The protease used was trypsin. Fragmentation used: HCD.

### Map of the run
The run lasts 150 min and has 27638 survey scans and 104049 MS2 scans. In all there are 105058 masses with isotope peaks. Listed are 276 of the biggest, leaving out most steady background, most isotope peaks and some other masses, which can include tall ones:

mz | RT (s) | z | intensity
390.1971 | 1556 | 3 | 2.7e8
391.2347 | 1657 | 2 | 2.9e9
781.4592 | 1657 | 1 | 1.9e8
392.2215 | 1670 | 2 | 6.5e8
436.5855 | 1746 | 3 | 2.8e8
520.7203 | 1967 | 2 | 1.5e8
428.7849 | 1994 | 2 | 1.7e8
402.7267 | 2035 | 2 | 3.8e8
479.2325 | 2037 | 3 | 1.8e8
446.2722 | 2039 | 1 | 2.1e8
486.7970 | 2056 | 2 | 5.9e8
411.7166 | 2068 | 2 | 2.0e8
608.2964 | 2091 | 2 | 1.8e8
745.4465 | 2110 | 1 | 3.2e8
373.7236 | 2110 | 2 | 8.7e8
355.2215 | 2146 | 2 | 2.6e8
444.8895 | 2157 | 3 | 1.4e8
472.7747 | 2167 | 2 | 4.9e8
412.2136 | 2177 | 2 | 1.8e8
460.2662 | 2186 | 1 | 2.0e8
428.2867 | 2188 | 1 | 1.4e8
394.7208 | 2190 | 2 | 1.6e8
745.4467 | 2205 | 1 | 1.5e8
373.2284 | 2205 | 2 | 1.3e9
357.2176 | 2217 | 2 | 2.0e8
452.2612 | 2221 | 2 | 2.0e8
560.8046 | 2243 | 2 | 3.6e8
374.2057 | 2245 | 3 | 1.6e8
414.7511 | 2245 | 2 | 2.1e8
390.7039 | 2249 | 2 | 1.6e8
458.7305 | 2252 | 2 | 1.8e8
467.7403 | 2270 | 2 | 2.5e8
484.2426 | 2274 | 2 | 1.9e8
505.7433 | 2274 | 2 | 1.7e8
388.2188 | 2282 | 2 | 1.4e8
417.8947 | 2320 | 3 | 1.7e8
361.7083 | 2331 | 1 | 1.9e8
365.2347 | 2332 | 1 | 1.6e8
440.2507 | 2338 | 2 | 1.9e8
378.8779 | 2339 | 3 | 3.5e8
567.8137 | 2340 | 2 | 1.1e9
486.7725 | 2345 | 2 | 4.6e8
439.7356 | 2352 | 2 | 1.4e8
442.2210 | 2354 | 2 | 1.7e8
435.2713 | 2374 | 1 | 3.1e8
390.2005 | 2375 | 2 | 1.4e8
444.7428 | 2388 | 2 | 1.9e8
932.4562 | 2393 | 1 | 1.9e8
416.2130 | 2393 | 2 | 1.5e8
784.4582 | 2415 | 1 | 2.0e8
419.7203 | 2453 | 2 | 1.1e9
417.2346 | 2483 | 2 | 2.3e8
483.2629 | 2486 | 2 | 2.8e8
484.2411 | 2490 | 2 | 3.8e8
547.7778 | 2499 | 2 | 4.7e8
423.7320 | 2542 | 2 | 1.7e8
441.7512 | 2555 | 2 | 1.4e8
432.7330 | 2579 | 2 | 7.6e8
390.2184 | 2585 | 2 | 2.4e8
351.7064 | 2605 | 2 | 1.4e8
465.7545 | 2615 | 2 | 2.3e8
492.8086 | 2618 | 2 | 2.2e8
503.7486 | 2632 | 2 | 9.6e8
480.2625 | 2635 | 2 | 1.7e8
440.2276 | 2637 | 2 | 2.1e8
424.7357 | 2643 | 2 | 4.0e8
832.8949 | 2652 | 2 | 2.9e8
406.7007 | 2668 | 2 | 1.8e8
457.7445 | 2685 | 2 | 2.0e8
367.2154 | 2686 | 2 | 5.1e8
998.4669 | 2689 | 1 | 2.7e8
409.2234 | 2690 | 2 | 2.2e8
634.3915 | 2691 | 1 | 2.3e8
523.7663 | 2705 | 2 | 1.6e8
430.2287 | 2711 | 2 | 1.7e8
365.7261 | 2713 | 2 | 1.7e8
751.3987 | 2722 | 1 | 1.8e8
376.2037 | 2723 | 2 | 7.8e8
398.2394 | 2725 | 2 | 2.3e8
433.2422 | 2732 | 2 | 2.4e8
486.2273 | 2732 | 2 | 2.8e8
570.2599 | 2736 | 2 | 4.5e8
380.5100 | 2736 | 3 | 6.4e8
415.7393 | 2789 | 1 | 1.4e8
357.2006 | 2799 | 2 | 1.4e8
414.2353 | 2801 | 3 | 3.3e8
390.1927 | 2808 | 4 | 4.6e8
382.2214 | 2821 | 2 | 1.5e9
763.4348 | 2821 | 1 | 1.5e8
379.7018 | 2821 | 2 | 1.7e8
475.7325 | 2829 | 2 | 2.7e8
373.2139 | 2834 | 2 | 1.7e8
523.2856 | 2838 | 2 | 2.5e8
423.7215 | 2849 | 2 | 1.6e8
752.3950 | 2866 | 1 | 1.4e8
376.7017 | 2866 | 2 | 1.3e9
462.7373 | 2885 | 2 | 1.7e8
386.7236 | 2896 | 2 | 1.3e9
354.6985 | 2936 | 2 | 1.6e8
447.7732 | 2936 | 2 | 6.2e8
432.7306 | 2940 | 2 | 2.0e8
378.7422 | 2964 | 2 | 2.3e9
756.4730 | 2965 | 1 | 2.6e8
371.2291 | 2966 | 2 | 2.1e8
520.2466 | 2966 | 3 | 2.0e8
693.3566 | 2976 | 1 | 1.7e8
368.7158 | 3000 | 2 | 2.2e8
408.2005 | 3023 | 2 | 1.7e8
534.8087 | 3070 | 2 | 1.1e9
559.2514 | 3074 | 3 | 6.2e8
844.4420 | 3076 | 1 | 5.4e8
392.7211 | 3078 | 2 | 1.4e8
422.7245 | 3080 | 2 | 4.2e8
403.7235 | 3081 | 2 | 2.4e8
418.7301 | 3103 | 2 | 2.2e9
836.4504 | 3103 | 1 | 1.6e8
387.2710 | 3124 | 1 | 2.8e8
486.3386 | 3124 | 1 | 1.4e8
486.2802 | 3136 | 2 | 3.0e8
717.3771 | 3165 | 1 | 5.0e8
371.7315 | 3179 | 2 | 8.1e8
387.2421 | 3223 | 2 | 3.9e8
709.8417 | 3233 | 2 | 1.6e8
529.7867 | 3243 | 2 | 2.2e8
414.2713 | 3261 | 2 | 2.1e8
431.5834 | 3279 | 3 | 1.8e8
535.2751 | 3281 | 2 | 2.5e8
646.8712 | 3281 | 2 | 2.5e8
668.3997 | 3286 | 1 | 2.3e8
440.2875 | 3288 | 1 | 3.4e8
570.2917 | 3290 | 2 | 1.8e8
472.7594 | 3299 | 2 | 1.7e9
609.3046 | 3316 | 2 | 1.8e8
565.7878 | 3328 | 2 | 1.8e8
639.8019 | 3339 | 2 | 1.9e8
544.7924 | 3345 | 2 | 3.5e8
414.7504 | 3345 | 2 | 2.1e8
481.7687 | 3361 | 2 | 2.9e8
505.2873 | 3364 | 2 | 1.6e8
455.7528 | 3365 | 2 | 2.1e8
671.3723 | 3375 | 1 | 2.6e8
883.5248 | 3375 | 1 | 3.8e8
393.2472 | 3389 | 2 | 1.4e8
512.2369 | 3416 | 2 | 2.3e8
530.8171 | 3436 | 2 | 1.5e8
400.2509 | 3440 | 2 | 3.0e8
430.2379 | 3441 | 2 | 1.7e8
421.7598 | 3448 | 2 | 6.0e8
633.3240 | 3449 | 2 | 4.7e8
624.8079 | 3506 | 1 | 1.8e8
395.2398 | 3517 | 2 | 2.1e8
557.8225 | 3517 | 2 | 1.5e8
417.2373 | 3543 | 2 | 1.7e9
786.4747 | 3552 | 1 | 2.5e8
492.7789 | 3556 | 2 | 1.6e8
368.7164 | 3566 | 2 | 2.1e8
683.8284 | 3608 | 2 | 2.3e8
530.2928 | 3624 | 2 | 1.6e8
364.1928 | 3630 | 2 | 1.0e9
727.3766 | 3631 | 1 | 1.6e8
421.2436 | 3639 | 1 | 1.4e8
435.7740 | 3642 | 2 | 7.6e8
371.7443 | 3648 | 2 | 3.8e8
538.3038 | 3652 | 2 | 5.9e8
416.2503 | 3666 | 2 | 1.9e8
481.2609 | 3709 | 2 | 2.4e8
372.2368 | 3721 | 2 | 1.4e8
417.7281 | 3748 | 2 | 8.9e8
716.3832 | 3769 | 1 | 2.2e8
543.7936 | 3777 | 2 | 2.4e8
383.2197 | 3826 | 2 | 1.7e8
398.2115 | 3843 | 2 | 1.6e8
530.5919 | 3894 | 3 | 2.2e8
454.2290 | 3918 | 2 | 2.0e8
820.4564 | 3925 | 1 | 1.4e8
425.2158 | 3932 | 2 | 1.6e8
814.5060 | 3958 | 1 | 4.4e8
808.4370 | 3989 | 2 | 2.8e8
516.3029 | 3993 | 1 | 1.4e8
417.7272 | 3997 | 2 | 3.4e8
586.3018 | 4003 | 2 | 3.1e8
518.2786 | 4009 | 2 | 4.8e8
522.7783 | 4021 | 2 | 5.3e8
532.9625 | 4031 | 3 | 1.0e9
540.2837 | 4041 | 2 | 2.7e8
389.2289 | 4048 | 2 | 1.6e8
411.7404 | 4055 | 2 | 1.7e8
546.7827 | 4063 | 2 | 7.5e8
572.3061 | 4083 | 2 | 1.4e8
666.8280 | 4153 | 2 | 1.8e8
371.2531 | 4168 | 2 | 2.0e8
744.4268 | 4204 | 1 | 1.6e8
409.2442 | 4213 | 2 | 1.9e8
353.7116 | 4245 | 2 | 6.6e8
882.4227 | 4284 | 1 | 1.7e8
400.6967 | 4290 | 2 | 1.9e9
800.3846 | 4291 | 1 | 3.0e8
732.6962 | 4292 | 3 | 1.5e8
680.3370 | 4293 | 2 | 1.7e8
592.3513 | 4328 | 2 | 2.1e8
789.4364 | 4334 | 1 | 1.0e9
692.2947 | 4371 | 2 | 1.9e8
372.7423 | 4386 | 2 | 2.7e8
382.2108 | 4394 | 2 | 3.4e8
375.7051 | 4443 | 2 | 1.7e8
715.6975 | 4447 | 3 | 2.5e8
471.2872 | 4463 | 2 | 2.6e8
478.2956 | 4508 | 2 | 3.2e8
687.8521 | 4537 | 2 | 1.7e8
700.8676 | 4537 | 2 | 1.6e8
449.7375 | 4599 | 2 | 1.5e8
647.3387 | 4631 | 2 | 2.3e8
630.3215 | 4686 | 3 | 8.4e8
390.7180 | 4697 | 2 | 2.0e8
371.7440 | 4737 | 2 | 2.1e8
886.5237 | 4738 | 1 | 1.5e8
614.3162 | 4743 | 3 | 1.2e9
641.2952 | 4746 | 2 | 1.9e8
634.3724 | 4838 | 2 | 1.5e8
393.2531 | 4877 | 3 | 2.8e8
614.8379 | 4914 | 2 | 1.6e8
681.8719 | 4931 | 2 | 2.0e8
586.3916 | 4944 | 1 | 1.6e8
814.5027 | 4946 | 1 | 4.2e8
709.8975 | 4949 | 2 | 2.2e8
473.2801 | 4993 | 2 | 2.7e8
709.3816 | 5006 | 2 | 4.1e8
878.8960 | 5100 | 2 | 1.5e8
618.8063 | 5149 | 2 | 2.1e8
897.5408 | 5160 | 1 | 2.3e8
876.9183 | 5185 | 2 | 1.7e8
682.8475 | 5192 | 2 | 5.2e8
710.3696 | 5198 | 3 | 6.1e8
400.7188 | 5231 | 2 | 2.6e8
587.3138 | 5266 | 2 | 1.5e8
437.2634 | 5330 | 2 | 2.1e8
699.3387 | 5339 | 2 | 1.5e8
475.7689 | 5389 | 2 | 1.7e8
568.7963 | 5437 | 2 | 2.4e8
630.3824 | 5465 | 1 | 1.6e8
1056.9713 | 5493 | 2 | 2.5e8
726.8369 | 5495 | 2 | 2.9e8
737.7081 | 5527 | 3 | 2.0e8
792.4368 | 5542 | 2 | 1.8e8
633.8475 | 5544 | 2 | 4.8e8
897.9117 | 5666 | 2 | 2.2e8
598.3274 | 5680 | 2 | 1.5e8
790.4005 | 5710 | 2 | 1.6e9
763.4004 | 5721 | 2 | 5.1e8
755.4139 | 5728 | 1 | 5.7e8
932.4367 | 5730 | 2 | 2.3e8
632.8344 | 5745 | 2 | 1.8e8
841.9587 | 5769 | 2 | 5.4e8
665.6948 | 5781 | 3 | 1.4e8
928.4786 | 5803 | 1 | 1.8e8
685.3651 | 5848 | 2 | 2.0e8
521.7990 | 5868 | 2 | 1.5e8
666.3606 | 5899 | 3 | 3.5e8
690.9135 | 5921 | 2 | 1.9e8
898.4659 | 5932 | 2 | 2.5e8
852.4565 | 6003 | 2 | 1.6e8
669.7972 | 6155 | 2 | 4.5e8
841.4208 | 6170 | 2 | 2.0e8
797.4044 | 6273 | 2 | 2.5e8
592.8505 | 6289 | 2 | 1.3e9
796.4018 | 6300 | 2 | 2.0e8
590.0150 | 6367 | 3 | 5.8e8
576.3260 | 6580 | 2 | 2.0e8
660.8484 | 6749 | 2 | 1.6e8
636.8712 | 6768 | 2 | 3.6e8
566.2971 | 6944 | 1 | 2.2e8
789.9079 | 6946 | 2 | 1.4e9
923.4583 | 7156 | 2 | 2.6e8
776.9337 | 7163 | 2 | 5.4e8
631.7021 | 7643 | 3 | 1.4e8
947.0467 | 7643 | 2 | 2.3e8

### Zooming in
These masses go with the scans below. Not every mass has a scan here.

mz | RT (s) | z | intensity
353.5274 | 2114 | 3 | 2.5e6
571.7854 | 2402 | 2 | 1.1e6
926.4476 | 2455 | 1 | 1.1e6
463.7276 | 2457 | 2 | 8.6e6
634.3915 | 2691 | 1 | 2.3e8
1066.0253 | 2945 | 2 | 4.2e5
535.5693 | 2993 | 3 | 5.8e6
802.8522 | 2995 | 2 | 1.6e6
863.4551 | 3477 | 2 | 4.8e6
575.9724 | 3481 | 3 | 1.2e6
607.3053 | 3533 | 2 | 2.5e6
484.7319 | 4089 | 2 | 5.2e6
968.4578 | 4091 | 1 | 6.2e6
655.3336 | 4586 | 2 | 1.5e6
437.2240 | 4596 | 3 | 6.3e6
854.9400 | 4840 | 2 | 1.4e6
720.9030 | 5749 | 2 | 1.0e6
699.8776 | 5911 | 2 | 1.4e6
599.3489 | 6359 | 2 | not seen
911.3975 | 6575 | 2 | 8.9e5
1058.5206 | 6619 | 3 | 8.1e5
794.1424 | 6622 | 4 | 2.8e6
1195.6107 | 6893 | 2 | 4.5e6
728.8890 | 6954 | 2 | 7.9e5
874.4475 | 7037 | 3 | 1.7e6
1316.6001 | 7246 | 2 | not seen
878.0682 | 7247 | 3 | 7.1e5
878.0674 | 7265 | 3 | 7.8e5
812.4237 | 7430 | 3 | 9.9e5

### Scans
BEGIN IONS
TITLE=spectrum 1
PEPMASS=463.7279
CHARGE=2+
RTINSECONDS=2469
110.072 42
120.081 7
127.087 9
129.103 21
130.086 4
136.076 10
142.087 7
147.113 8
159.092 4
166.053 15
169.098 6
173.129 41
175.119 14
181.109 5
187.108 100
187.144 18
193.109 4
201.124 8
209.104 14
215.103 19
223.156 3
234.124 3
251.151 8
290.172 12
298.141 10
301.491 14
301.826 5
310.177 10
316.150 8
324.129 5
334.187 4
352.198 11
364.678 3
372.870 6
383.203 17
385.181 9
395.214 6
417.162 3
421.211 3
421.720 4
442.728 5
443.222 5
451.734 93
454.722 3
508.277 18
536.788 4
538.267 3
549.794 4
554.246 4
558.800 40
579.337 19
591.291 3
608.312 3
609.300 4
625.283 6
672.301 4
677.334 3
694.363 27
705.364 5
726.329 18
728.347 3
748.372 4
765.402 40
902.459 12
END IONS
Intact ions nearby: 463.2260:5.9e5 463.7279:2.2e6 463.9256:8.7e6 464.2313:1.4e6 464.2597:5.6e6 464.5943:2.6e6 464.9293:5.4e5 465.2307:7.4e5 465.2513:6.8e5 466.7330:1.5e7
Fragment matches:
* 147.113 = y1 +K
* 310.177 = y2 +Y
* 554.246 = y4 +DE
* 625.283 = y5 +A
* 726.329 = y6 +T
* 201.124 = b2 +SL
* 129.103 = y1-H2O
* 130.086 = y1-NH3
* 421.211 = y3-H2O
* 173.129 = a2
* 454.722 = prec-H2O^2
* 136.076 = imm(Y)
Possible sequences:
1. SLTADEYK, 90%

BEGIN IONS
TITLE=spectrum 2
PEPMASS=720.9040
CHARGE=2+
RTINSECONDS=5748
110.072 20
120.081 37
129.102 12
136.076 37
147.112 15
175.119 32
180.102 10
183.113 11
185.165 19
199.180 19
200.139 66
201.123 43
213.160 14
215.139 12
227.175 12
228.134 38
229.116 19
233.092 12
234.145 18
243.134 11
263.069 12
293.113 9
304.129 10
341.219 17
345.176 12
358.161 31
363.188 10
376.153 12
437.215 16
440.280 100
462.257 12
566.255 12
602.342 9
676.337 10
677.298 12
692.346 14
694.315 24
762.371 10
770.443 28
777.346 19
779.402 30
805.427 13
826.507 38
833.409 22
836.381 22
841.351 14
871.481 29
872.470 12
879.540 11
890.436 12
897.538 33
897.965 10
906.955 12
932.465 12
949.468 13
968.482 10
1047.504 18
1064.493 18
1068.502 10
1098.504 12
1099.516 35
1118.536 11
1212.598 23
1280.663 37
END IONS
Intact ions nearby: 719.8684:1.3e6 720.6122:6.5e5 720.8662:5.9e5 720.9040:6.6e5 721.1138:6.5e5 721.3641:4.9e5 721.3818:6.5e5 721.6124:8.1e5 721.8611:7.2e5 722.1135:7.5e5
Fragment matches:
* 147.112 = y1 +K
* 602.342 = y6
* 770.443 = y8 +PA
* 871.481 = y9 +T
* 243.134 = b2 +LE
* 358.161 = b3 +D
* 129.102 = y1-H2O
* 215.139 = a2
Possible sequences:
1. LEDLVTPAGAVDLK, 90%
Likely co-fragmented peptide: DLM[Oxidation]DLC[Carbamidomethyl]DVVESK (2+), giving b2 229.116, y2 234.145, y3 363.188, b3 376.153, y4 462.257, y7 836.381, y8 949.468, y9 1064.493

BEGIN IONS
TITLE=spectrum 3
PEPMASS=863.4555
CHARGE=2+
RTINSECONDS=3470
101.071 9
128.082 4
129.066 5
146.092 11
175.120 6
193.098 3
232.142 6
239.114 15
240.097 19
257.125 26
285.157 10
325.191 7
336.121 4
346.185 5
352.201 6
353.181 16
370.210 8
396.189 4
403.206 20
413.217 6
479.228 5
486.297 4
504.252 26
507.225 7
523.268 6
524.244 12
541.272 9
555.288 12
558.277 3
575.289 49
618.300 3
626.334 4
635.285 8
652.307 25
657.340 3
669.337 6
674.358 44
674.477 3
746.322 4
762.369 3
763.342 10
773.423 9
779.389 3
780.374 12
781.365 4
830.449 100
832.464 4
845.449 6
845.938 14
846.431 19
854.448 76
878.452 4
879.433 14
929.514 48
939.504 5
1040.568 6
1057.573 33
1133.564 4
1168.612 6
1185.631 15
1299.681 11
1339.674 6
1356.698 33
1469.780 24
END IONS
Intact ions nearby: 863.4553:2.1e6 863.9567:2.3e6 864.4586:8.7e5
Fragment matches:
* 175.120 = y1 +R
* 232.142 = y2 +G
* 346.185 = y3 +N
* 403.206 = y4 +G
* 504.252 = y5 +T
* 575.289 = y6 +A
* 674.358 = y7 +V
* 773.423 = y8 +V
* 830.449 = y9 +G
* 929.514 = y10 +V
* 1057.573 = y11 +Q
* 1185.631 = y12 +Q
* 1299.681 = y13 +N
* 1356.698 = y14 +G
* 1469.780 = y15 +L
* 257.125 = b2 +QQ
* 370.210 = b3 +L
* 541.272 = b5 +GN
* 669.337 = b6 +Q
* 657.340 = y7-NH3
* 1168.612 = y12-NH3
* 1339.674 = y14-NH3
* 239.114 = b2-H2O
* 240.097 = b2-NH3
* 352.201 = b3-H2O
* 353.181 = b3-NH3
* 523.268 = b5-H2O
* 524.244 = b5-NH3
* 652.307 = b6-NH3
* 779.389 = b7-H2O
* 780.374 = b7-NH3
* 878.452 = b8-H2O
* 879.433 = b8-NH3
* 101.071 = a1
* 854.448 = prec-H2O^2
* 285.157 = LGN internal
* 413.217 = QLGN internal
Possible sequences:
1. QQLGNQQVGVVATGNGR, 99%

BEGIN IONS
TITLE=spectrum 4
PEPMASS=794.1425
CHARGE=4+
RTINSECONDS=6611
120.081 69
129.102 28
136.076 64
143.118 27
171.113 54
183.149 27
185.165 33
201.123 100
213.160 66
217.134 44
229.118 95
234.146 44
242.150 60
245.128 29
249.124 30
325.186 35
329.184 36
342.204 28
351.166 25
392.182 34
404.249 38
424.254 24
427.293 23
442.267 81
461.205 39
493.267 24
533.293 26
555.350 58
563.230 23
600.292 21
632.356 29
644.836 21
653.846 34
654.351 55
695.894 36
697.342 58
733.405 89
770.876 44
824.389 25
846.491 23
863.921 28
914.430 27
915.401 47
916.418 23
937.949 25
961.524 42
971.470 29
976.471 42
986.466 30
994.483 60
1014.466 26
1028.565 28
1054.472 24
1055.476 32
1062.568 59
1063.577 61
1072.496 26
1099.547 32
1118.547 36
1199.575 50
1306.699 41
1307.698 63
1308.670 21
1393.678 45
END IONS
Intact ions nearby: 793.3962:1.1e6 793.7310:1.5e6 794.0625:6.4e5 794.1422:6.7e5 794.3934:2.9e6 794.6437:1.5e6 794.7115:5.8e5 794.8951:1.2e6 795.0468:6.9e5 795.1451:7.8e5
Fragment matches:
* 1393.678 = y14
* 697.342 = y14^2
* 770.876 = y15^2 +F
* 863.921 = y17^2 +SV
* 994.483 = y19^2 +NF
* 1099.547 = y21^2 +PI
* 229.118 = b2 +EV
* 342.204 = b3 +L
* 976.471 = b8
* 201.123 = a2
* 325.186 = NPI internal
* 392.182 = LYD internal
* 120.081 = imm(F)
* 136.076 = imm(Y)
Possible sequences:
1. EVLYDLENPINFSVFPGHQGGPHNHTIAA, 90%

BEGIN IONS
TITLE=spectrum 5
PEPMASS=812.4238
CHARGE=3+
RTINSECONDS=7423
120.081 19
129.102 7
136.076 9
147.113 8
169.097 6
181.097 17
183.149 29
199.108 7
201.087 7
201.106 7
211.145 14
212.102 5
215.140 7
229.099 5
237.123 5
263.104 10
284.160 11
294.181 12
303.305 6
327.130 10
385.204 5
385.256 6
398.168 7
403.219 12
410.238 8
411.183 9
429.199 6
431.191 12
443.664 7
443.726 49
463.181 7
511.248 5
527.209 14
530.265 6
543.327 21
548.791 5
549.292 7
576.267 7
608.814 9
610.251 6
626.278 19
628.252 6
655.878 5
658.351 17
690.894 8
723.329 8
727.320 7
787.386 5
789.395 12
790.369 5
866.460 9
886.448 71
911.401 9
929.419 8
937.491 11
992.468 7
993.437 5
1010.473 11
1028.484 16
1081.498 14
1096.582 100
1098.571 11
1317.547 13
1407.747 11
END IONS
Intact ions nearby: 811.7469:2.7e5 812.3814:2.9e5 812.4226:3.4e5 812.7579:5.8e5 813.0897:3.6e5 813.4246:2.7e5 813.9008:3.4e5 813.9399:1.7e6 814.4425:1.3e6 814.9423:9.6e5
Fragment matches:
* 385.256 = y3 +PLR
* 543.327 = y5 +GT
* 658.351 = y6 +D
* 789.395 = y7 +M
* 886.448 = y8 +P
* 443.726 = y8^2
* 1096.582 = y10 +PL
* 548.791 = y10^2
* 1407.747 = y13 +PTI
* 403.219 = b4
* 929.419 = b9
* 1028.484 = b10 +V
* 284.160 = b3-H2O
* 385.204 = b4-H2O
* 911.401 = b9-H2O
* 1010.473 = b10-H2O
* 181.097 = TP-H2O internal
* 183.149 = IP-CO internal
* 199.108 = TP internal
* 201.087 = AE internal
* 201.106 = PM-CO internal
* 211.145 = IP internal
* 212.102 = PN internal
* 215.140 = TL internal
* 229.099 = PM internal
* 327.130 = PND internal
* 398.168 = PNDA internal
* 527.209 = PNDAE internal
* 626.278 = PNDAEV internal
* 549.292 = y10^2 iso1
Possible sequences:
1. STLTPNDAEVPTIPLPMDGTPLR, 90%

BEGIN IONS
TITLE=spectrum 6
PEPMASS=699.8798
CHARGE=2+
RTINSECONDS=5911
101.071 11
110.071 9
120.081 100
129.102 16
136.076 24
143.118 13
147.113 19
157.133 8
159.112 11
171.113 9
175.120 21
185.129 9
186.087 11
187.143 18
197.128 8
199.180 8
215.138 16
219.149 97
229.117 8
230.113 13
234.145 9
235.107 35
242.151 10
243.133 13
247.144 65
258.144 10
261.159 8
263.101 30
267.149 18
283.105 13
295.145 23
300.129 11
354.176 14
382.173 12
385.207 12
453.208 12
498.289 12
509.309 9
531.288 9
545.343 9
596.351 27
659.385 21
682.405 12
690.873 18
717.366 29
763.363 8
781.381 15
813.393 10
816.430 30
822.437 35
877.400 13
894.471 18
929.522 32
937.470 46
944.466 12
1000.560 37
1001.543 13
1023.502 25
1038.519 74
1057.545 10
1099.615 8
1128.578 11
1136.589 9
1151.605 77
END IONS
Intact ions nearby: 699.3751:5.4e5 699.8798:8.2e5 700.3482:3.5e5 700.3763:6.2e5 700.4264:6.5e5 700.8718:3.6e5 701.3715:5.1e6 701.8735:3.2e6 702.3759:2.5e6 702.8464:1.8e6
Fragment matches:
* 175.120 = y1 +R
* 531.288 = y4 +ENL
* 717.366 = y5 +W
* 816.430 = y6 +V
* 929.522 = y7 +L
* 1000.560 = y8 +A
* 1099.615 = y9 +V
* 186.087 = b2 +QG
* 300.129 = b3 +N
* 283.105 = b3-NH3
* 382.173 = b4-NH3
* 453.208 = b5-NH3
* 101.071 = a1
* 690.873 = prec-H2O^2
Possible sequences:
1. QGNVALVWENLR, 99%
Likely co-fragmented peptide: DFIELNQTGFSK (2+), giving y1 147.113, y2 234.145, b2 263.101, y7 781.381, y8 894.471, y9 1023.502, y10 1136.589

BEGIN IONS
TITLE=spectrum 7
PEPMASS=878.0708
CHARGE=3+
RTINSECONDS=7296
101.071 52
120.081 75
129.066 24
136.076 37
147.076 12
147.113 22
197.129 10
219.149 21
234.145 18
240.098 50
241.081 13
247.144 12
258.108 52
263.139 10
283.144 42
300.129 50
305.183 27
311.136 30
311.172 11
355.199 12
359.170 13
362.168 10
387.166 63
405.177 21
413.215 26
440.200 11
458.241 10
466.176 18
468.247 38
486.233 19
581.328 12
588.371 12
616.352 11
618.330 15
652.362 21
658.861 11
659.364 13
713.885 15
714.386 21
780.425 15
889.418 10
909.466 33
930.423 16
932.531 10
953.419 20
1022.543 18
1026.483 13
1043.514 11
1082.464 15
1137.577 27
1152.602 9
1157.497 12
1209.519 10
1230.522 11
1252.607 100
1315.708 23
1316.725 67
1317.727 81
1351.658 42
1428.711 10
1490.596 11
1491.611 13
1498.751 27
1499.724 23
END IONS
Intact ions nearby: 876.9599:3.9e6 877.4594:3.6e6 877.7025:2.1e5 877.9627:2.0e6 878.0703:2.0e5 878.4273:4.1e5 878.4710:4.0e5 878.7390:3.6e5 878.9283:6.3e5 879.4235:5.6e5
Fragment matches:
* 147.113 = y1 +K
* 953.419 = y9
* 1082.464 = y10 +E
* 1490.596 = y13 +TC[Carbamidomethyl]F
* 930.423 = b9
* 1043.514 = b10 +L
* 440.200 = y8-NH3^2
* 889.418 = y9-CH4SO
* 1026.483 = b10-NH3
* 101.071 = imm(Q)
* 120.081 = imm(F)
* 1491.611 = y13 iso1
Possible sequences:
1. ASGQEFPVNLVTC[Carbamidomethyl]FEGM[Oxidation]EESGSLK, 90%
Likely co-fragmented peptide: EQFVDDLEQALYASK (2+), giving y2 234.145, b2 258.108, y3 305.183, b3 405.177, y4 468.247, y5 581.328, y6 652.362, y7 780.425, y8 909.466, y9 1022.543, y10 1137.577, y11 1252.607

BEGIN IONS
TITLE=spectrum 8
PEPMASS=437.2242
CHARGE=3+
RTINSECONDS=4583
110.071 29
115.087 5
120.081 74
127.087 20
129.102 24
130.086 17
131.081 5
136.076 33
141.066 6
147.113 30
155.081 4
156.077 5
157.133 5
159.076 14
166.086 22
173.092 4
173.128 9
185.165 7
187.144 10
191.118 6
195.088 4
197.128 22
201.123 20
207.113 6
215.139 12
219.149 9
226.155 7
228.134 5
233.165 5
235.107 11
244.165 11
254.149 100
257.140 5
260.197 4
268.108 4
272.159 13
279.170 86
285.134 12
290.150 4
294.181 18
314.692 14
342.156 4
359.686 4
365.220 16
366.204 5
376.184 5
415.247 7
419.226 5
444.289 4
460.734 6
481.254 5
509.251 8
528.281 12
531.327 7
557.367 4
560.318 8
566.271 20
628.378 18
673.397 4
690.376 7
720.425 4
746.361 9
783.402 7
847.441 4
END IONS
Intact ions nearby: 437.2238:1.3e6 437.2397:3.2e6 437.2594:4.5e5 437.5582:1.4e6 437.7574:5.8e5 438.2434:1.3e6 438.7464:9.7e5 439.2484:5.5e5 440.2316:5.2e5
Fragment matches:
* 147.113 = y1 +K
* 294.181 = y2 +F
* 365.220 = y3 +A
* 528.281 = y4 +Y
* 783.402 = y7 +GPT
* 460.734 = y8^2 +H
* 129.102 = y1-H2O
* 130.086 = y1-NH3
* 509.251 = b4-H2O
* 566.271 = b5-H2O
* 215.139 = a2
* 342.156 = FHG internal
* 110.071 = imm(H)
* 120.081 = imm(F)
* 136.076 = imm(Y)
Possible sequences:
1. ELFHGPTYAFK, 99%

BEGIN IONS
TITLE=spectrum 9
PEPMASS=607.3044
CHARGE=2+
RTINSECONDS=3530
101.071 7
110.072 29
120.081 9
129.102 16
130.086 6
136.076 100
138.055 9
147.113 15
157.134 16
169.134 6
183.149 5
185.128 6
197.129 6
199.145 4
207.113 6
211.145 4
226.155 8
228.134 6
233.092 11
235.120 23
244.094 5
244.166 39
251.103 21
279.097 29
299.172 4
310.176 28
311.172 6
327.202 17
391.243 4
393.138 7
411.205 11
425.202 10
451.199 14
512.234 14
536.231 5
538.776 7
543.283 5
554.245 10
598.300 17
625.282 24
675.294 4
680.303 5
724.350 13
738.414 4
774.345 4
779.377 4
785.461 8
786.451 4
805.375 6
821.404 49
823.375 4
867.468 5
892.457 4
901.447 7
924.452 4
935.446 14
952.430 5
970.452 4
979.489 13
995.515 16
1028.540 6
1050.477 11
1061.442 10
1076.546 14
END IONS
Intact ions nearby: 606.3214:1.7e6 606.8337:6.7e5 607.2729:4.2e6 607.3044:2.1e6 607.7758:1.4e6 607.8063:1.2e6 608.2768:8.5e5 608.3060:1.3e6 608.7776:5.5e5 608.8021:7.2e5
Fragment matches:
* 147.113 = y1 +K
* 244.166 = y2 +P
* 680.303 = y5 +C[Carbamidomethyl]EF
* 779.377 = y6 +V
* 892.457 = y7 +I
* 979.489 = y8 +S
* 1076.546 = y9 +P
* 538.776 = y9^2
* 235.120 = b2 +HP
* 823.375 = b7
* 970.452 = b8 +F
* 129.102 = y1-H2O
* 130.086 = y1-NH3
* 226.155 = y2-H2O
* 805.375 = b7-H2O
* 952.430 = b8-H2O
* 598.300 = prec-H2O^2
* 110.072 = imm(H)
* 120.081 = imm(F)
Possible sequences:
1. HPSIVC[Carbamidomethyl]EFPK, 99%
Likely co-fragmented peptide: YDNPVAEDYK (2+), giving b2 279.097, y2 310.176, b3 393.138, y3 425.202, y4 554.245, y5 625.282, y6 724.350, y7 821.404, y8 935.446, y9 1050.477

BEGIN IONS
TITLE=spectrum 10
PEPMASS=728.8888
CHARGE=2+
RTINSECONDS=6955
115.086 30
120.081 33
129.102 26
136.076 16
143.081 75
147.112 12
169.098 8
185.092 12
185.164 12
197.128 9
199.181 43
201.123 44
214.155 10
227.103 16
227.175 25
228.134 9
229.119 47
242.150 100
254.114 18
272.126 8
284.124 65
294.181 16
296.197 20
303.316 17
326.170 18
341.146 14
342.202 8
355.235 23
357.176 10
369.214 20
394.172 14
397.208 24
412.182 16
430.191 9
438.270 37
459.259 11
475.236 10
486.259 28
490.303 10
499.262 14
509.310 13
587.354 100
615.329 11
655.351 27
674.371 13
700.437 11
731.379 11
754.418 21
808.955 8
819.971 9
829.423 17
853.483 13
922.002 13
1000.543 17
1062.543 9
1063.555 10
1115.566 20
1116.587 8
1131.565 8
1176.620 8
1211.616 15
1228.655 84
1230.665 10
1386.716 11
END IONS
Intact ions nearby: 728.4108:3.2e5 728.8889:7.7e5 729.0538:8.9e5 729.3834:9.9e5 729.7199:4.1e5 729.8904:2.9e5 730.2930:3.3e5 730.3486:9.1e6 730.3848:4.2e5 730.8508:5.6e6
Fragment matches:
* 147.112 = y1 +K
* 294.181 = y2 +F
* 490.303 = y4 +PV
* 587.354 = y5 +P
* 700.437 = y6 +I
* 1000.543 = y9 +NGE
* 1115.566 = y10 +D
* 1228.655 = y11 +I
* 229.119 = b2 +DL
* 342.202 = b3 +I
* 129.102 = y1-H2O
* 201.123 = a2
* 397.208 = GEIP internal
* 120.081 = imm(F)
Possible sequences:
1. DLIDNGEIPPVFK, 99%

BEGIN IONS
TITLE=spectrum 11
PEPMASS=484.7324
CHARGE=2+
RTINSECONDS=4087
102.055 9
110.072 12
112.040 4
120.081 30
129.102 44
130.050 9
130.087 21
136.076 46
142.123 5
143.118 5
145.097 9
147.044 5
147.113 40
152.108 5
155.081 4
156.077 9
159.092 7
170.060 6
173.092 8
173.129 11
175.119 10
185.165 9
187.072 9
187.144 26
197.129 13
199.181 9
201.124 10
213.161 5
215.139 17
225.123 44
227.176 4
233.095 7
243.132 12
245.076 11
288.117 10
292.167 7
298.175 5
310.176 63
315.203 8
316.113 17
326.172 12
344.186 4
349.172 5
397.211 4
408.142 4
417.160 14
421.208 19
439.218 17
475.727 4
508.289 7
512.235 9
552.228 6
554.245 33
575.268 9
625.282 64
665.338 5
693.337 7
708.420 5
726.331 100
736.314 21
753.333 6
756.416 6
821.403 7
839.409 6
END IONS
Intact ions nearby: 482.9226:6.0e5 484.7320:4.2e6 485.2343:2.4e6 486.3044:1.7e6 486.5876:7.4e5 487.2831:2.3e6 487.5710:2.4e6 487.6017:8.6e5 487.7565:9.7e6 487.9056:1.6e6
Relative to scan 1, this peptide measures about 42.01 Da heavier. The peaks in common include that scan's y1, y2, y4, y5 and y6. Shifted by that mass: that scan's b2 to 243.132.
Fragment matches:
* 147.113 = y1 +K
* 310.176 = y2 +Y
* 439.218 = y3 +E
* 554.245 = y4 +D
* 625.282 = y5 +A
* 726.331 = y6 +T
* 839.409 = y7 +L
* 130.050 = b1 +[Acetyl]-S
* 243.132 = b2 +L
* 344.186 = b3 +T
* 129.102 = y1-H2O
* 130.087 = y1-NH3
* 292.167 = y2-H2O
* 421.208 = y3-H2O
* 821.403 = y7-H2O
* 225.123 = b2-H2O
* 326.172 = b3-H2O
* 397.211 = b4-H2O
* 512.235 = b5-H2O
* 102.055 = a1
* 215.139 = a2
* 475.727 = prec-H2O^2
* 145.097 = TA-CO internal
* 155.081 = TA-H2O internal
* 173.092 = TA internal
* 187.072 = AD internal
* 245.076 = DE internal
* 288.117 = TAD internal
* 316.113 = ADE internal
* 408.142 = DEY internal
* 417.160 = TADE internal
* 136.076 = imm(Y)
Possible sequences:
1. [Acetyl]-SLTADEYK, 99%

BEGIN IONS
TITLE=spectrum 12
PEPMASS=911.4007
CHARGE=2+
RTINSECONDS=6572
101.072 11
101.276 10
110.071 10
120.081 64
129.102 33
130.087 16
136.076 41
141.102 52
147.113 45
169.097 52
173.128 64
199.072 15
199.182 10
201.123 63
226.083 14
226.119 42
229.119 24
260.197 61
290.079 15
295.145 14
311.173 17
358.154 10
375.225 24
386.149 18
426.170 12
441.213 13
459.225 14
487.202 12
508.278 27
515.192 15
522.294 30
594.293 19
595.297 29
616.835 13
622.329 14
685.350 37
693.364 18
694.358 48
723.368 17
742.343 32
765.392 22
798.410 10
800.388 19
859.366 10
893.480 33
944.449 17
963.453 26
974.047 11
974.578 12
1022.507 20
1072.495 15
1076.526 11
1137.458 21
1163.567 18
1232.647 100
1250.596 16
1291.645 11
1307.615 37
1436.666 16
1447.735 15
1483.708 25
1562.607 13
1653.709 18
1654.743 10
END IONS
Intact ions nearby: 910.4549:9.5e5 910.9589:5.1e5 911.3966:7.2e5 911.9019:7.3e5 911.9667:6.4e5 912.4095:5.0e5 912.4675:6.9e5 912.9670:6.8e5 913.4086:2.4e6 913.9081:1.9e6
Fragment matches:
* 147.113 = y1 +K
* 260.197 = y2 +L
* 375.225 = y3 +D
* 522.294 = y4 +F
* 685.350 = y5 +Y
* 800.388 = y6 +D
* 963.453 = y7 +Y
* 1076.526 = y8 +L
* 1163.567 = y9 +S
* 1250.596 = y10 +S
* 1307.615 = y11 +G
* 1436.666 = y12 +E
* 1653.709 = y14 +GC[Carbamidomethyl]
* 169.097 = b2 +PA
* 226.119 = b3 +G
* 386.149 = b4 +C[Carbamidomethyl]
* 515.192 = b5 +E
* 859.366 = b9
* 1137.458 = b11 +YD
* 1562.607 = b14 +YFD
* 129.102 = y1-H2O
* 130.087 = y1-NH3
* 141.102 = a2
* 358.154 = a4
* 173.128 = SL-CO internal
* 201.123 = SL internal
* 229.119 = DL internal
* 290.079 = C[Carbamidomethyl]E internal
* 120.081 = imm(F)
* 136.076 = imm(Y)
Possible sequences:
1. PAGC[Carbamidomethyl]EGSSLYDYFDLK, 99%

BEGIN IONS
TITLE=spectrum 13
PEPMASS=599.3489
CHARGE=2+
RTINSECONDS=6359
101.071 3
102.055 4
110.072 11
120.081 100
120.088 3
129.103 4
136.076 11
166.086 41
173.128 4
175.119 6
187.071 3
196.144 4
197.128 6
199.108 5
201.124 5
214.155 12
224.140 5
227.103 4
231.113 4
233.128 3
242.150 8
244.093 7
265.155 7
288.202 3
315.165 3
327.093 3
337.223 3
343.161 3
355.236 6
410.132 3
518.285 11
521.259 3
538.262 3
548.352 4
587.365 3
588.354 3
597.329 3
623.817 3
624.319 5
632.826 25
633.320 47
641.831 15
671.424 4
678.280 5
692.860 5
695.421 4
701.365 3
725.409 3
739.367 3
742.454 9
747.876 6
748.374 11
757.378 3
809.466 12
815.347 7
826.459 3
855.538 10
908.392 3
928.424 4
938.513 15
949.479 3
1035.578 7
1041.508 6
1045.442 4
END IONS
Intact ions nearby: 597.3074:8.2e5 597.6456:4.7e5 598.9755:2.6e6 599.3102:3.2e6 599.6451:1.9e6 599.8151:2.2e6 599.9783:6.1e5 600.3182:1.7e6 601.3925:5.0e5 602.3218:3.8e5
Fragment matches:
* 175.119 = y1 +R
* 288.202 = y2 +L
* 671.424 = y6
* 742.454 = y7 +A
* 855.538 = y8 +I
* 187.071 = b2 +DA
* 244.093 = b3 +G
* 343.161 = b4 +V
* 315.165 = a4
Possible sequences:
1. DAGVIAGLNVLR, 70%
Likely co-fragmented peptide: YPENFFLLR (2+), giving y4 548.352, y5 695.421, y6 809.466, y7 938.513

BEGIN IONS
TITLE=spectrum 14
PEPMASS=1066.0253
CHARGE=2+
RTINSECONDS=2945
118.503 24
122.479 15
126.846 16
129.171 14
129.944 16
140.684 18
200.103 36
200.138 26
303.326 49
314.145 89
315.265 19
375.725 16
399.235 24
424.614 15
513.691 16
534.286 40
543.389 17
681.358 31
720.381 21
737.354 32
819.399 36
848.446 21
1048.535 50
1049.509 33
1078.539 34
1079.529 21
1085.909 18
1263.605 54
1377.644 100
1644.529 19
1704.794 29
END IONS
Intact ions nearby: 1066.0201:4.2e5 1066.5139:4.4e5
Fragment matches:
* 720.381 = y7
* 848.446 = y8 +Q
* 1078.539 = y10 +TE
* 1263.605 = y12 +GQ
* 1377.644 = y13 +N
* 1704.794 = y16 +NNV
* 200.103 = b2 +AQ
* 314.145 = b3 +N
* 737.354 = b7-NH3
Possible sequences:
1. AQNINNVNGQTEQTNTSGIK, 90%

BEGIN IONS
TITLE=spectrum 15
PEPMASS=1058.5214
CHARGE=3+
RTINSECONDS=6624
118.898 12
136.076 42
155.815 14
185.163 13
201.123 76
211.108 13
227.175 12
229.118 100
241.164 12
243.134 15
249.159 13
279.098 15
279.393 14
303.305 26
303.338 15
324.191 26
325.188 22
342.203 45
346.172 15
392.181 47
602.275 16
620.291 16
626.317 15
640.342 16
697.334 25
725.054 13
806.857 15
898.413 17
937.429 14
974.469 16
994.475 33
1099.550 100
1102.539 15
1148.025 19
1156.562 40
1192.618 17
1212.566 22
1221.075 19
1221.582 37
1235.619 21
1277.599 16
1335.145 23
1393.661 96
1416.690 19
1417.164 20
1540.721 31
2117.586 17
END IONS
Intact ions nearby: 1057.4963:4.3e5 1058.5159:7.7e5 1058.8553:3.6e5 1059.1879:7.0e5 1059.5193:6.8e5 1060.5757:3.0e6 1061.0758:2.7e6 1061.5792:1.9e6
The same neutral mass as scan 4, at another charge and at about the same time. Recurring here: scan 4's b2, b3, y14, y14^2, y19^2 and y21^2.
Fragment matches:
* 626.317 = y6
* 974.469 = y10
* 1102.539 = y11 +Q
* 1393.661 = y14 +PGH
* 697.334 = y14^2
* 1540.721 = y15 +F
* 994.475 = y19^2
* 1099.550 = y21^2 +PI
* 1156.562 = y22^2 +N
* 1221.075 = y23^2 +E
* 1335.145 = y25^2 +DL
* 1416.690 = y26^2 +Y
* 229.118 = b2 +EV
* 342.203 = b3 +L
* 620.291 = b5 +YD
* 1221.582 = y12-H2O
* 1212.566 = y23-NH3^2
* 211.108 = b2-H2O
* 324.191 = b3-H2O
* 602.275 = b5-H2O
* 201.123 = a2
* 243.134 = LE internal
* 279.098 = YD internal
* 325.188 = NPI internal
* 392.181 = LYD internal
* 136.076 = imm(Y)
Possible sequences:
1. EVLYDLENPINFSVFPGHQGGPHNHTIAA, 90%

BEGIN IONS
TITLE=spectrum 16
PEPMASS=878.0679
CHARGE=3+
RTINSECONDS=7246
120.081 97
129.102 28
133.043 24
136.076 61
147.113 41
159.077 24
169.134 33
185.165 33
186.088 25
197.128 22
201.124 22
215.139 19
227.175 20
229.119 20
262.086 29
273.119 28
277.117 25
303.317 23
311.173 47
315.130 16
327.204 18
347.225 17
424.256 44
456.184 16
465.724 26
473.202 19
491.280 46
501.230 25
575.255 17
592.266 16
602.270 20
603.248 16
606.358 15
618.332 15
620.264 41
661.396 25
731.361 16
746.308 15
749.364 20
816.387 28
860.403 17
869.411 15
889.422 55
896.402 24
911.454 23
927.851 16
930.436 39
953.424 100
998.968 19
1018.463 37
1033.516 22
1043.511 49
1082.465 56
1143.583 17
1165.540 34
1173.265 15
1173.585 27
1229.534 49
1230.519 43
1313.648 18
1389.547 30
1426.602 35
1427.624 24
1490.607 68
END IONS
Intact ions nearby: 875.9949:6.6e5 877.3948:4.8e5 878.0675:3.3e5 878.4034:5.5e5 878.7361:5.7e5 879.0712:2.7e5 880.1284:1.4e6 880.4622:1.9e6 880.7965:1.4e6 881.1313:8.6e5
Same precursor as scan 7. Recurring here: scan 7's b9, b10, y1, y9, y10 and y13.
Fragment matches:
* 147.113 = y1 +K
* 347.225 = y3 +SL
* 491.280 = y5 +SG
* 749.364 = y7 +EE
* 896.402 = y8 +M[Oxidation]
* 953.424 = y9 +G
* 1082.465 = y10 +E
* 1229.534 = y11 +F
* 1389.547 = y12 +C[Carbamidomethyl]
* 1490.607 = y13 +T
* 159.077 = b2 +AS
* 473.202 = b5 +GQE
* 620.264 = b6 +F
* 816.387 = b8 +PV
* 930.436 = b9 +N
* 1043.511 = b10 +L
* 129.102 = y1-H2O
* 731.361 = y7-H2O
* 889.422 = y9-CH4SO
* 1018.463 = y10-CH4SO
* 1165.540 = y11-CH4SO
* 603.248 = b6-NH3
* 169.134 = PV-CO internal
* 186.088 = GQ internal
* 197.128 = PV internal
* 201.124 = VT internal
* 262.086 = TC[Carbamidomethyl] internal
* 273.119 = SGQ internal
* 277.117 = EF internal
* 311.173 = PVN internal
* 315.130 = GQE internal
* 327.204 = VNL internal
* 424.256 = PVNL internal
* 120.081 = imm(F)
* 133.043 = imm(C(cam))
Possible sequences:
1. ASGQEFPVNLVTC[Carbamidomethyl]FEGM[Oxidation]EESGSLK, 99%

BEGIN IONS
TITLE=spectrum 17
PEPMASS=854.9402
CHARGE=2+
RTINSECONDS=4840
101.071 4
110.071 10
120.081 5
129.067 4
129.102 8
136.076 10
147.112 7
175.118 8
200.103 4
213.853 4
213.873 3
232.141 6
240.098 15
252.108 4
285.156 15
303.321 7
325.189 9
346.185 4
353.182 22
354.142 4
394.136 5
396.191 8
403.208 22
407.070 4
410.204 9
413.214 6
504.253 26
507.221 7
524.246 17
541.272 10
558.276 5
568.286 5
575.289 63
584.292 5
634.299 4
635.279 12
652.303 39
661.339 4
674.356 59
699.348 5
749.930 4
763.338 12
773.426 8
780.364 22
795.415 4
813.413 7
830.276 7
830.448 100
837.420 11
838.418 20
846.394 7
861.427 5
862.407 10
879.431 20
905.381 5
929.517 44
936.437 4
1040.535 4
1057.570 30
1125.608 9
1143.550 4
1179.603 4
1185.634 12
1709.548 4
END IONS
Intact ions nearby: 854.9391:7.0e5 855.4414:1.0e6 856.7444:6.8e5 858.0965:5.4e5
Compared with scan 3, this peptide measures about 17.03 Da lighter. Recurring here: that scan's y5, y6, y7, y8, y9, y10, y11 and y12. Shifted by that mass: scan 3's b2 to 240.098, b3 to 353.182, b5 to 524.246, b6 to 652.303.
Fragment matches:
* 175.118 = y1 +R
* 232.141 = y2 +G
* 346.185 = y3 +N
* 403.208 = y4 +G
* 504.253 = y5 +T
* 575.289 = y6 +A
* 674.356 = y7 +V
* 773.426 = y8 +V
* 830.448 = y9 +G
* 929.517 = y10 +V
* 1057.570 = y11 +Q
* 1185.634 = y12 +Q
* 240.098 = b2 +[Gln->pyro-Glu]-QQ
* 353.182 = b3 +L
* 410.204 = b4 +G
* 524.246 = b5 +N
* 652.303 = b6 +Q
* 780.364 = b7 +Q
* 879.431 = b8 +V
* 813.413 = y9-NH3
* 507.221 = b5-NH3
* 634.299 = b6-H2O
* 635.279 = b6-NH3
* 763.338 = b7-NH3
* 861.427 = b8-H2O
* 862.407 = b8-NH3
* 325.189 = a3
* 285.156 = LGN internal
* 413.214 = QLGN internal
* 101.071 = imm(Q)
Possible sequences:
1. [Gln->pyro-Glu]-QQLGNQQVGVVATGNGR, 99%

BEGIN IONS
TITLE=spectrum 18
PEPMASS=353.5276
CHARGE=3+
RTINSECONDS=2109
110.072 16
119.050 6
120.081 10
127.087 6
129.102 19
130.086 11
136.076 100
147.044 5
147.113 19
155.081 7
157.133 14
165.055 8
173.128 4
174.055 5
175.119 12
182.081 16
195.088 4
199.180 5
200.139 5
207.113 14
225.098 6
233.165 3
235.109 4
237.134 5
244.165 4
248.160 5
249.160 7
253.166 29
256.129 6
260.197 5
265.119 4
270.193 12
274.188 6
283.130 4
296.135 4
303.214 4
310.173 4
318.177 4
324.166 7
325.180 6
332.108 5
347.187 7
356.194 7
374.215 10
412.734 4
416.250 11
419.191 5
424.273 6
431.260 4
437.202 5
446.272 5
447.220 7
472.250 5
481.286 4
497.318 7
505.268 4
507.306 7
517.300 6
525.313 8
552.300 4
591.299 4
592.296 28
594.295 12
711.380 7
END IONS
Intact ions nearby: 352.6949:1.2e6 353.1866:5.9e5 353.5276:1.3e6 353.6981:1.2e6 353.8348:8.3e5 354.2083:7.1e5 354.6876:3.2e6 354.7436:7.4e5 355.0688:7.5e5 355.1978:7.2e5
Fragment matches:
* 147.113 = y1 +K
* 248.160 = y2 +T
* 416.250 = y4 +PA
* 517.300 = y5 +T
* 711.380 = y7 +GH
* 356.194 = y7^2
* 412.734 = y8^2 +I
* 235.109 = b2 +YA
* 129.102 = y1-H2O
* 130.086 = y1-NH3
* 347.187 = y7-H2O^2
* 207.113 = a2
* 296.135 = GHT internal
* 110.072 = imm(H)
* 136.076 = imm(Y)
Possible sequences:
1. YAIGHTPATK, 99%

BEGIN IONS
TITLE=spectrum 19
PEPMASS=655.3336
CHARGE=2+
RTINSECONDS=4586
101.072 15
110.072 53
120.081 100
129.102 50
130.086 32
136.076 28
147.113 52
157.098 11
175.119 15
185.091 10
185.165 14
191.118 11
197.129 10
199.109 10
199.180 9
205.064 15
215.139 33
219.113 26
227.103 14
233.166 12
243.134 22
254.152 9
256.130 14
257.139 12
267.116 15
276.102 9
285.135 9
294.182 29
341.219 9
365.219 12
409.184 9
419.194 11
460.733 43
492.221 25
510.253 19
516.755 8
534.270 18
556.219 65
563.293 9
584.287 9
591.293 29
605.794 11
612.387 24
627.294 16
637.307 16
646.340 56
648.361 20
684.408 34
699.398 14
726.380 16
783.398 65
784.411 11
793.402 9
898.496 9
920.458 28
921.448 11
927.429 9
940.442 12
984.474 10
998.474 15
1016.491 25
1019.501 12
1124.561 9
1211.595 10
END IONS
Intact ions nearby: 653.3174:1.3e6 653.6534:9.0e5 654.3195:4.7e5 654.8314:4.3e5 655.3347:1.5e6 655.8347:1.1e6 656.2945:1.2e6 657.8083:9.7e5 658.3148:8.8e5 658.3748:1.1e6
The same neutral mass as scan 8, in a different charge state and at about the same time. Recurring here: that scan's y1, y2, y3, y7 and y8^2.
Fragment matches:
* 147.113 = y1 +K
* 294.182 = y2 +F
* 365.219 = y3 +A
* 726.380 = y6 +PTY
* 783.398 = y7 +G
* 920.458 = y8 +H
* 460.733 = y8^2
* 534.270 = y9^2 +F
* 243.134 = b2 +EL
* 584.287 = b5 +FHG
* 1016.491 = b9
* 129.102 = y1-H2O
* 130.086 = y1-NH3
* 927.429 = b8-H2O
* 998.474 = b9-H2O
* 215.139 = a2
* 191.118 = AF-CO internal
* 199.109 = PT internal
* 219.113 = AF internal
* 256.130 = GPT internal
* 257.139 = FH-CO internal
* 285.135 = FH internal
* 419.194 = GPTY internal
* 110.072 = imm(H)
* 120.081 = imm(F)
* 136.076 = imm(Y)
Possible sequences:
1. ELFHGPTYAFK, 99%

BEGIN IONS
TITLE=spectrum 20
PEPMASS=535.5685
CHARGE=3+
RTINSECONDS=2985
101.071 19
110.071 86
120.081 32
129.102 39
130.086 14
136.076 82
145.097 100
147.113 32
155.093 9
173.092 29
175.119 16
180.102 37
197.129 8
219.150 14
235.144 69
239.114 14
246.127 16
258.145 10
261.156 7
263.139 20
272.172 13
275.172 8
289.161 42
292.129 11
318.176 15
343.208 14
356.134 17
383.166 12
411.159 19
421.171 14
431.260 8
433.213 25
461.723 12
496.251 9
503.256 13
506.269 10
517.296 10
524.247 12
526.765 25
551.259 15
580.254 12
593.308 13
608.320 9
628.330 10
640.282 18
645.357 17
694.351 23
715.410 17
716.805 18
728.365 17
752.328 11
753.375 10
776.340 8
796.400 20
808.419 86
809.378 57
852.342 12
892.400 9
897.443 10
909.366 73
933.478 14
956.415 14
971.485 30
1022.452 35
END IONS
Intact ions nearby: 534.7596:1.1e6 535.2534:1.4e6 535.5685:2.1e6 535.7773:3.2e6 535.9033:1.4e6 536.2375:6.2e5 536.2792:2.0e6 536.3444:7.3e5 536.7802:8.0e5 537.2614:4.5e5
Fragment matches:
* 147.113 = y1 +K
* 292.129 = y4^2 +EC[Carbamidomethyl]F
* 716.805 = y11^2
* 173.092 = b2 +AT
* 421.171 = b4 +TM[Oxidation]
* 1022.452 = b9
* 129.102 = y1-H2O
* 130.086 = y1-NH3
* 776.340 = b7-H2O
* 145.097 = a2
* 120.081 = imm(F)
Possible sequences:
1. ATTM[Oxidation]PEFIDEC[Carbamidomethyl]FK, 85%

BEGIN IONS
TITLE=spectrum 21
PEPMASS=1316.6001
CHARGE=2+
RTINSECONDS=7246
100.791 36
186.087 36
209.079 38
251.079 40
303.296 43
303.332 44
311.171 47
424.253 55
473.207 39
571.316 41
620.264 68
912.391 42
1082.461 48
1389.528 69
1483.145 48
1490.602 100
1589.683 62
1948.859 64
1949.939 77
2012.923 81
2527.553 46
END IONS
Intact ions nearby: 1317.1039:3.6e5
Same neutral mass as scan 16, at another charge and at about the same time. The peaks in common include scan 16's b6, y10 and y13.
Fragment matches:
* 1082.461 = y10
* 1490.602 = y13 +TC[Carbamidomethyl]F
* 1589.683 = y14 +V
* 2012.923 = y18
* 620.264 = b6
* 1948.859 = b18-CH4SO
* 311.171 = PVN internal
* 424.253 = PVNL internal
Possible sequences:
1. ASGQEFPVNLVTC[Carbamidomethyl]FEGM[Oxidation]EESGSLK, 60%

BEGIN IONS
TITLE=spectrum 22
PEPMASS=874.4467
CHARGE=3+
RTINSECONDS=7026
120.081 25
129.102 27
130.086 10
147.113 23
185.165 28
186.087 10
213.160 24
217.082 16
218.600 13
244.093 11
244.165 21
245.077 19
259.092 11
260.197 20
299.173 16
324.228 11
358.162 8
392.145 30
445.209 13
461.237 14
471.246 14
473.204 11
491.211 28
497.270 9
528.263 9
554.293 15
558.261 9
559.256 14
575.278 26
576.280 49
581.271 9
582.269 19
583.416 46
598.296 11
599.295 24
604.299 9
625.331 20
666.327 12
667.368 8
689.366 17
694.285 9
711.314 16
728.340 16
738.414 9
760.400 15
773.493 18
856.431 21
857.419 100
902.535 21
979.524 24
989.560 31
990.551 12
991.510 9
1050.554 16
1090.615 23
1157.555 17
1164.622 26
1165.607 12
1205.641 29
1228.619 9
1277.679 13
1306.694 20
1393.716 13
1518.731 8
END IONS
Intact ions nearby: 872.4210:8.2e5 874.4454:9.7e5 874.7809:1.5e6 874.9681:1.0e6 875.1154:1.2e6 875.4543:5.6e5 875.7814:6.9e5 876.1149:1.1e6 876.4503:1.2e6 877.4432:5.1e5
Fragment matches:
* 147.113 = y1 +K
* 260.197 = y2 +L
* 583.416 = y5 +PLL
* 773.493 = y6 +W[Trp->Kynurenin]
* 902.535 = y7 +E
* 989.560 = y8 +S
* 1090.615 = y9 +T
* 1205.641 = y10 +D
* 1306.694 = y11 +T
* 1393.716 = y12 +S
* 245.077 = b2 +ED
* 392.145 = b3 +F
* 491.211 = b4 +V
* 604.299 = b5 +I
* 1228.619 = b12
* 129.102 = y1-H2O
* 130.086 = y1-NH3
* 473.204 = b4-H2O
* 217.082 = a2
* 324.228 = PLL internal
* 120.081 = imm(F)
Possible sequences:
1. EDFVIKPEAAGASTDTSEW[Trp->Kynurenin]PLLLK, 90%

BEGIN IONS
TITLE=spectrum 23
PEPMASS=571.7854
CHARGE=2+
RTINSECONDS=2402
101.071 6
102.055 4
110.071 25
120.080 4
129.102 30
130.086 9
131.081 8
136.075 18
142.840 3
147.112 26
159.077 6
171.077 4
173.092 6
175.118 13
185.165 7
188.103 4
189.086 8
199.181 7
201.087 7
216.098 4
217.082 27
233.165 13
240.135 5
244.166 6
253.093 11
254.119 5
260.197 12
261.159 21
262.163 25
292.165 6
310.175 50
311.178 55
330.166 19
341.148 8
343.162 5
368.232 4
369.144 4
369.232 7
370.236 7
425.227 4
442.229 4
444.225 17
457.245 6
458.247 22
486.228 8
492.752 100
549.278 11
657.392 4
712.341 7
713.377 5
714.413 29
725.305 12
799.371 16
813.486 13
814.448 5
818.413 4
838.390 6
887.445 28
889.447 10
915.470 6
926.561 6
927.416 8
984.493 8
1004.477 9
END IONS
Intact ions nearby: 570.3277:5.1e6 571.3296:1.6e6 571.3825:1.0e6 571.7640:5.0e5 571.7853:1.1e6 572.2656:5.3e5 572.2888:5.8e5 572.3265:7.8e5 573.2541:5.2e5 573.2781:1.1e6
Fragment matches:
* 147.112 = y1 +K
* 260.197 = y2 +L
* 887.445 = y8
* 444.225 = y8^2
* 984.493 = y9 +P
* 492.752 = y9^2
* 159.077 = b2 +SA
* 129.102 = y1-H2O
* 130.086 = y1-NH3
* 131.081 = a2
* 330.166 = SEL internal
* 102.055 = imm(E)
Possible sequences:
1. SAPPENASELK, 50%

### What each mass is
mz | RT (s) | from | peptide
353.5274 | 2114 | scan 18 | YAIGHTPATK
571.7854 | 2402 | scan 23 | SAPPENASELK (uncertain)
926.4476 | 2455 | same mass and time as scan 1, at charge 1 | SLTADEYK
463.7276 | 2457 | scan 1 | SLTADEYK
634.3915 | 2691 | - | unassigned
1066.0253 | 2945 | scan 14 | AQNINNVNGQTEQTNTSGIK
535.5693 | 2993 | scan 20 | ATTM[Oxidation]PEFIDEC[Carbamidomethyl]FK
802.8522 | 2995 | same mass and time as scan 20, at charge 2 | ATTM[Oxidation]PEFIDEC[Carbamidomethyl]FK
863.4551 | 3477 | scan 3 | QQLGNQQVGVVATGNGR
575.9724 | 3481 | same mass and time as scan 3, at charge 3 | QQLGNQQVGVVATGNGR
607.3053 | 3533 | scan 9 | HPSIVC[Carbamidomethyl]EFPK
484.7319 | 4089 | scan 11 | [Acetyl]-SLTADEYK
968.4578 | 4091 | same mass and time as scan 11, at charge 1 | [Acetyl]-SLTADEYK
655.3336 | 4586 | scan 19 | ELFHGPTYAFK
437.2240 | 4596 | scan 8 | ELFHGPTYAFK
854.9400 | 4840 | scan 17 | [Gln->pyro-Glu]-QQLGNQQVGVVATGNGR
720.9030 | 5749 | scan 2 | LEDLVTPAGAVDLK
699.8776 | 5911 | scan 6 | QGNVALVWENLR
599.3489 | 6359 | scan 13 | DAGVIAGLNVLR (uncertain)
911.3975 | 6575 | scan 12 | PAGC[Carbamidomethyl]EGSSLYDYFDLK
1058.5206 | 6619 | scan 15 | EVLYDLENPINFSVFPGHQGGPHNHTIAA
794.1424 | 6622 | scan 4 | EVLYDLENPINFSVFPGHQGGPHNHTIAA
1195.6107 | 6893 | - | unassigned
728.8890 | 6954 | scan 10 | DLIDNGEIPPVFK
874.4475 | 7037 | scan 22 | EDFVIKPEAAGASTDTSEW[Trp->Kynurenin]PLLLK
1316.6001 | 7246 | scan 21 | ASGQEFPVNLVTC[Carbamidomethyl]FEGM[Oxidation]EESGSLK (uncertain)
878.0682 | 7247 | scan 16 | ASGQEFPVNLVTC[Carbamidomethyl]FEGM[Oxidation]EESGSLK
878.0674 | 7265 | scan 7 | ASGQEFPVNLVTC[Carbamidomethyl]FEGM[Oxidation]EESGSLK
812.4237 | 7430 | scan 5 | STLTPNDAEVPTIPLPMDGTPLR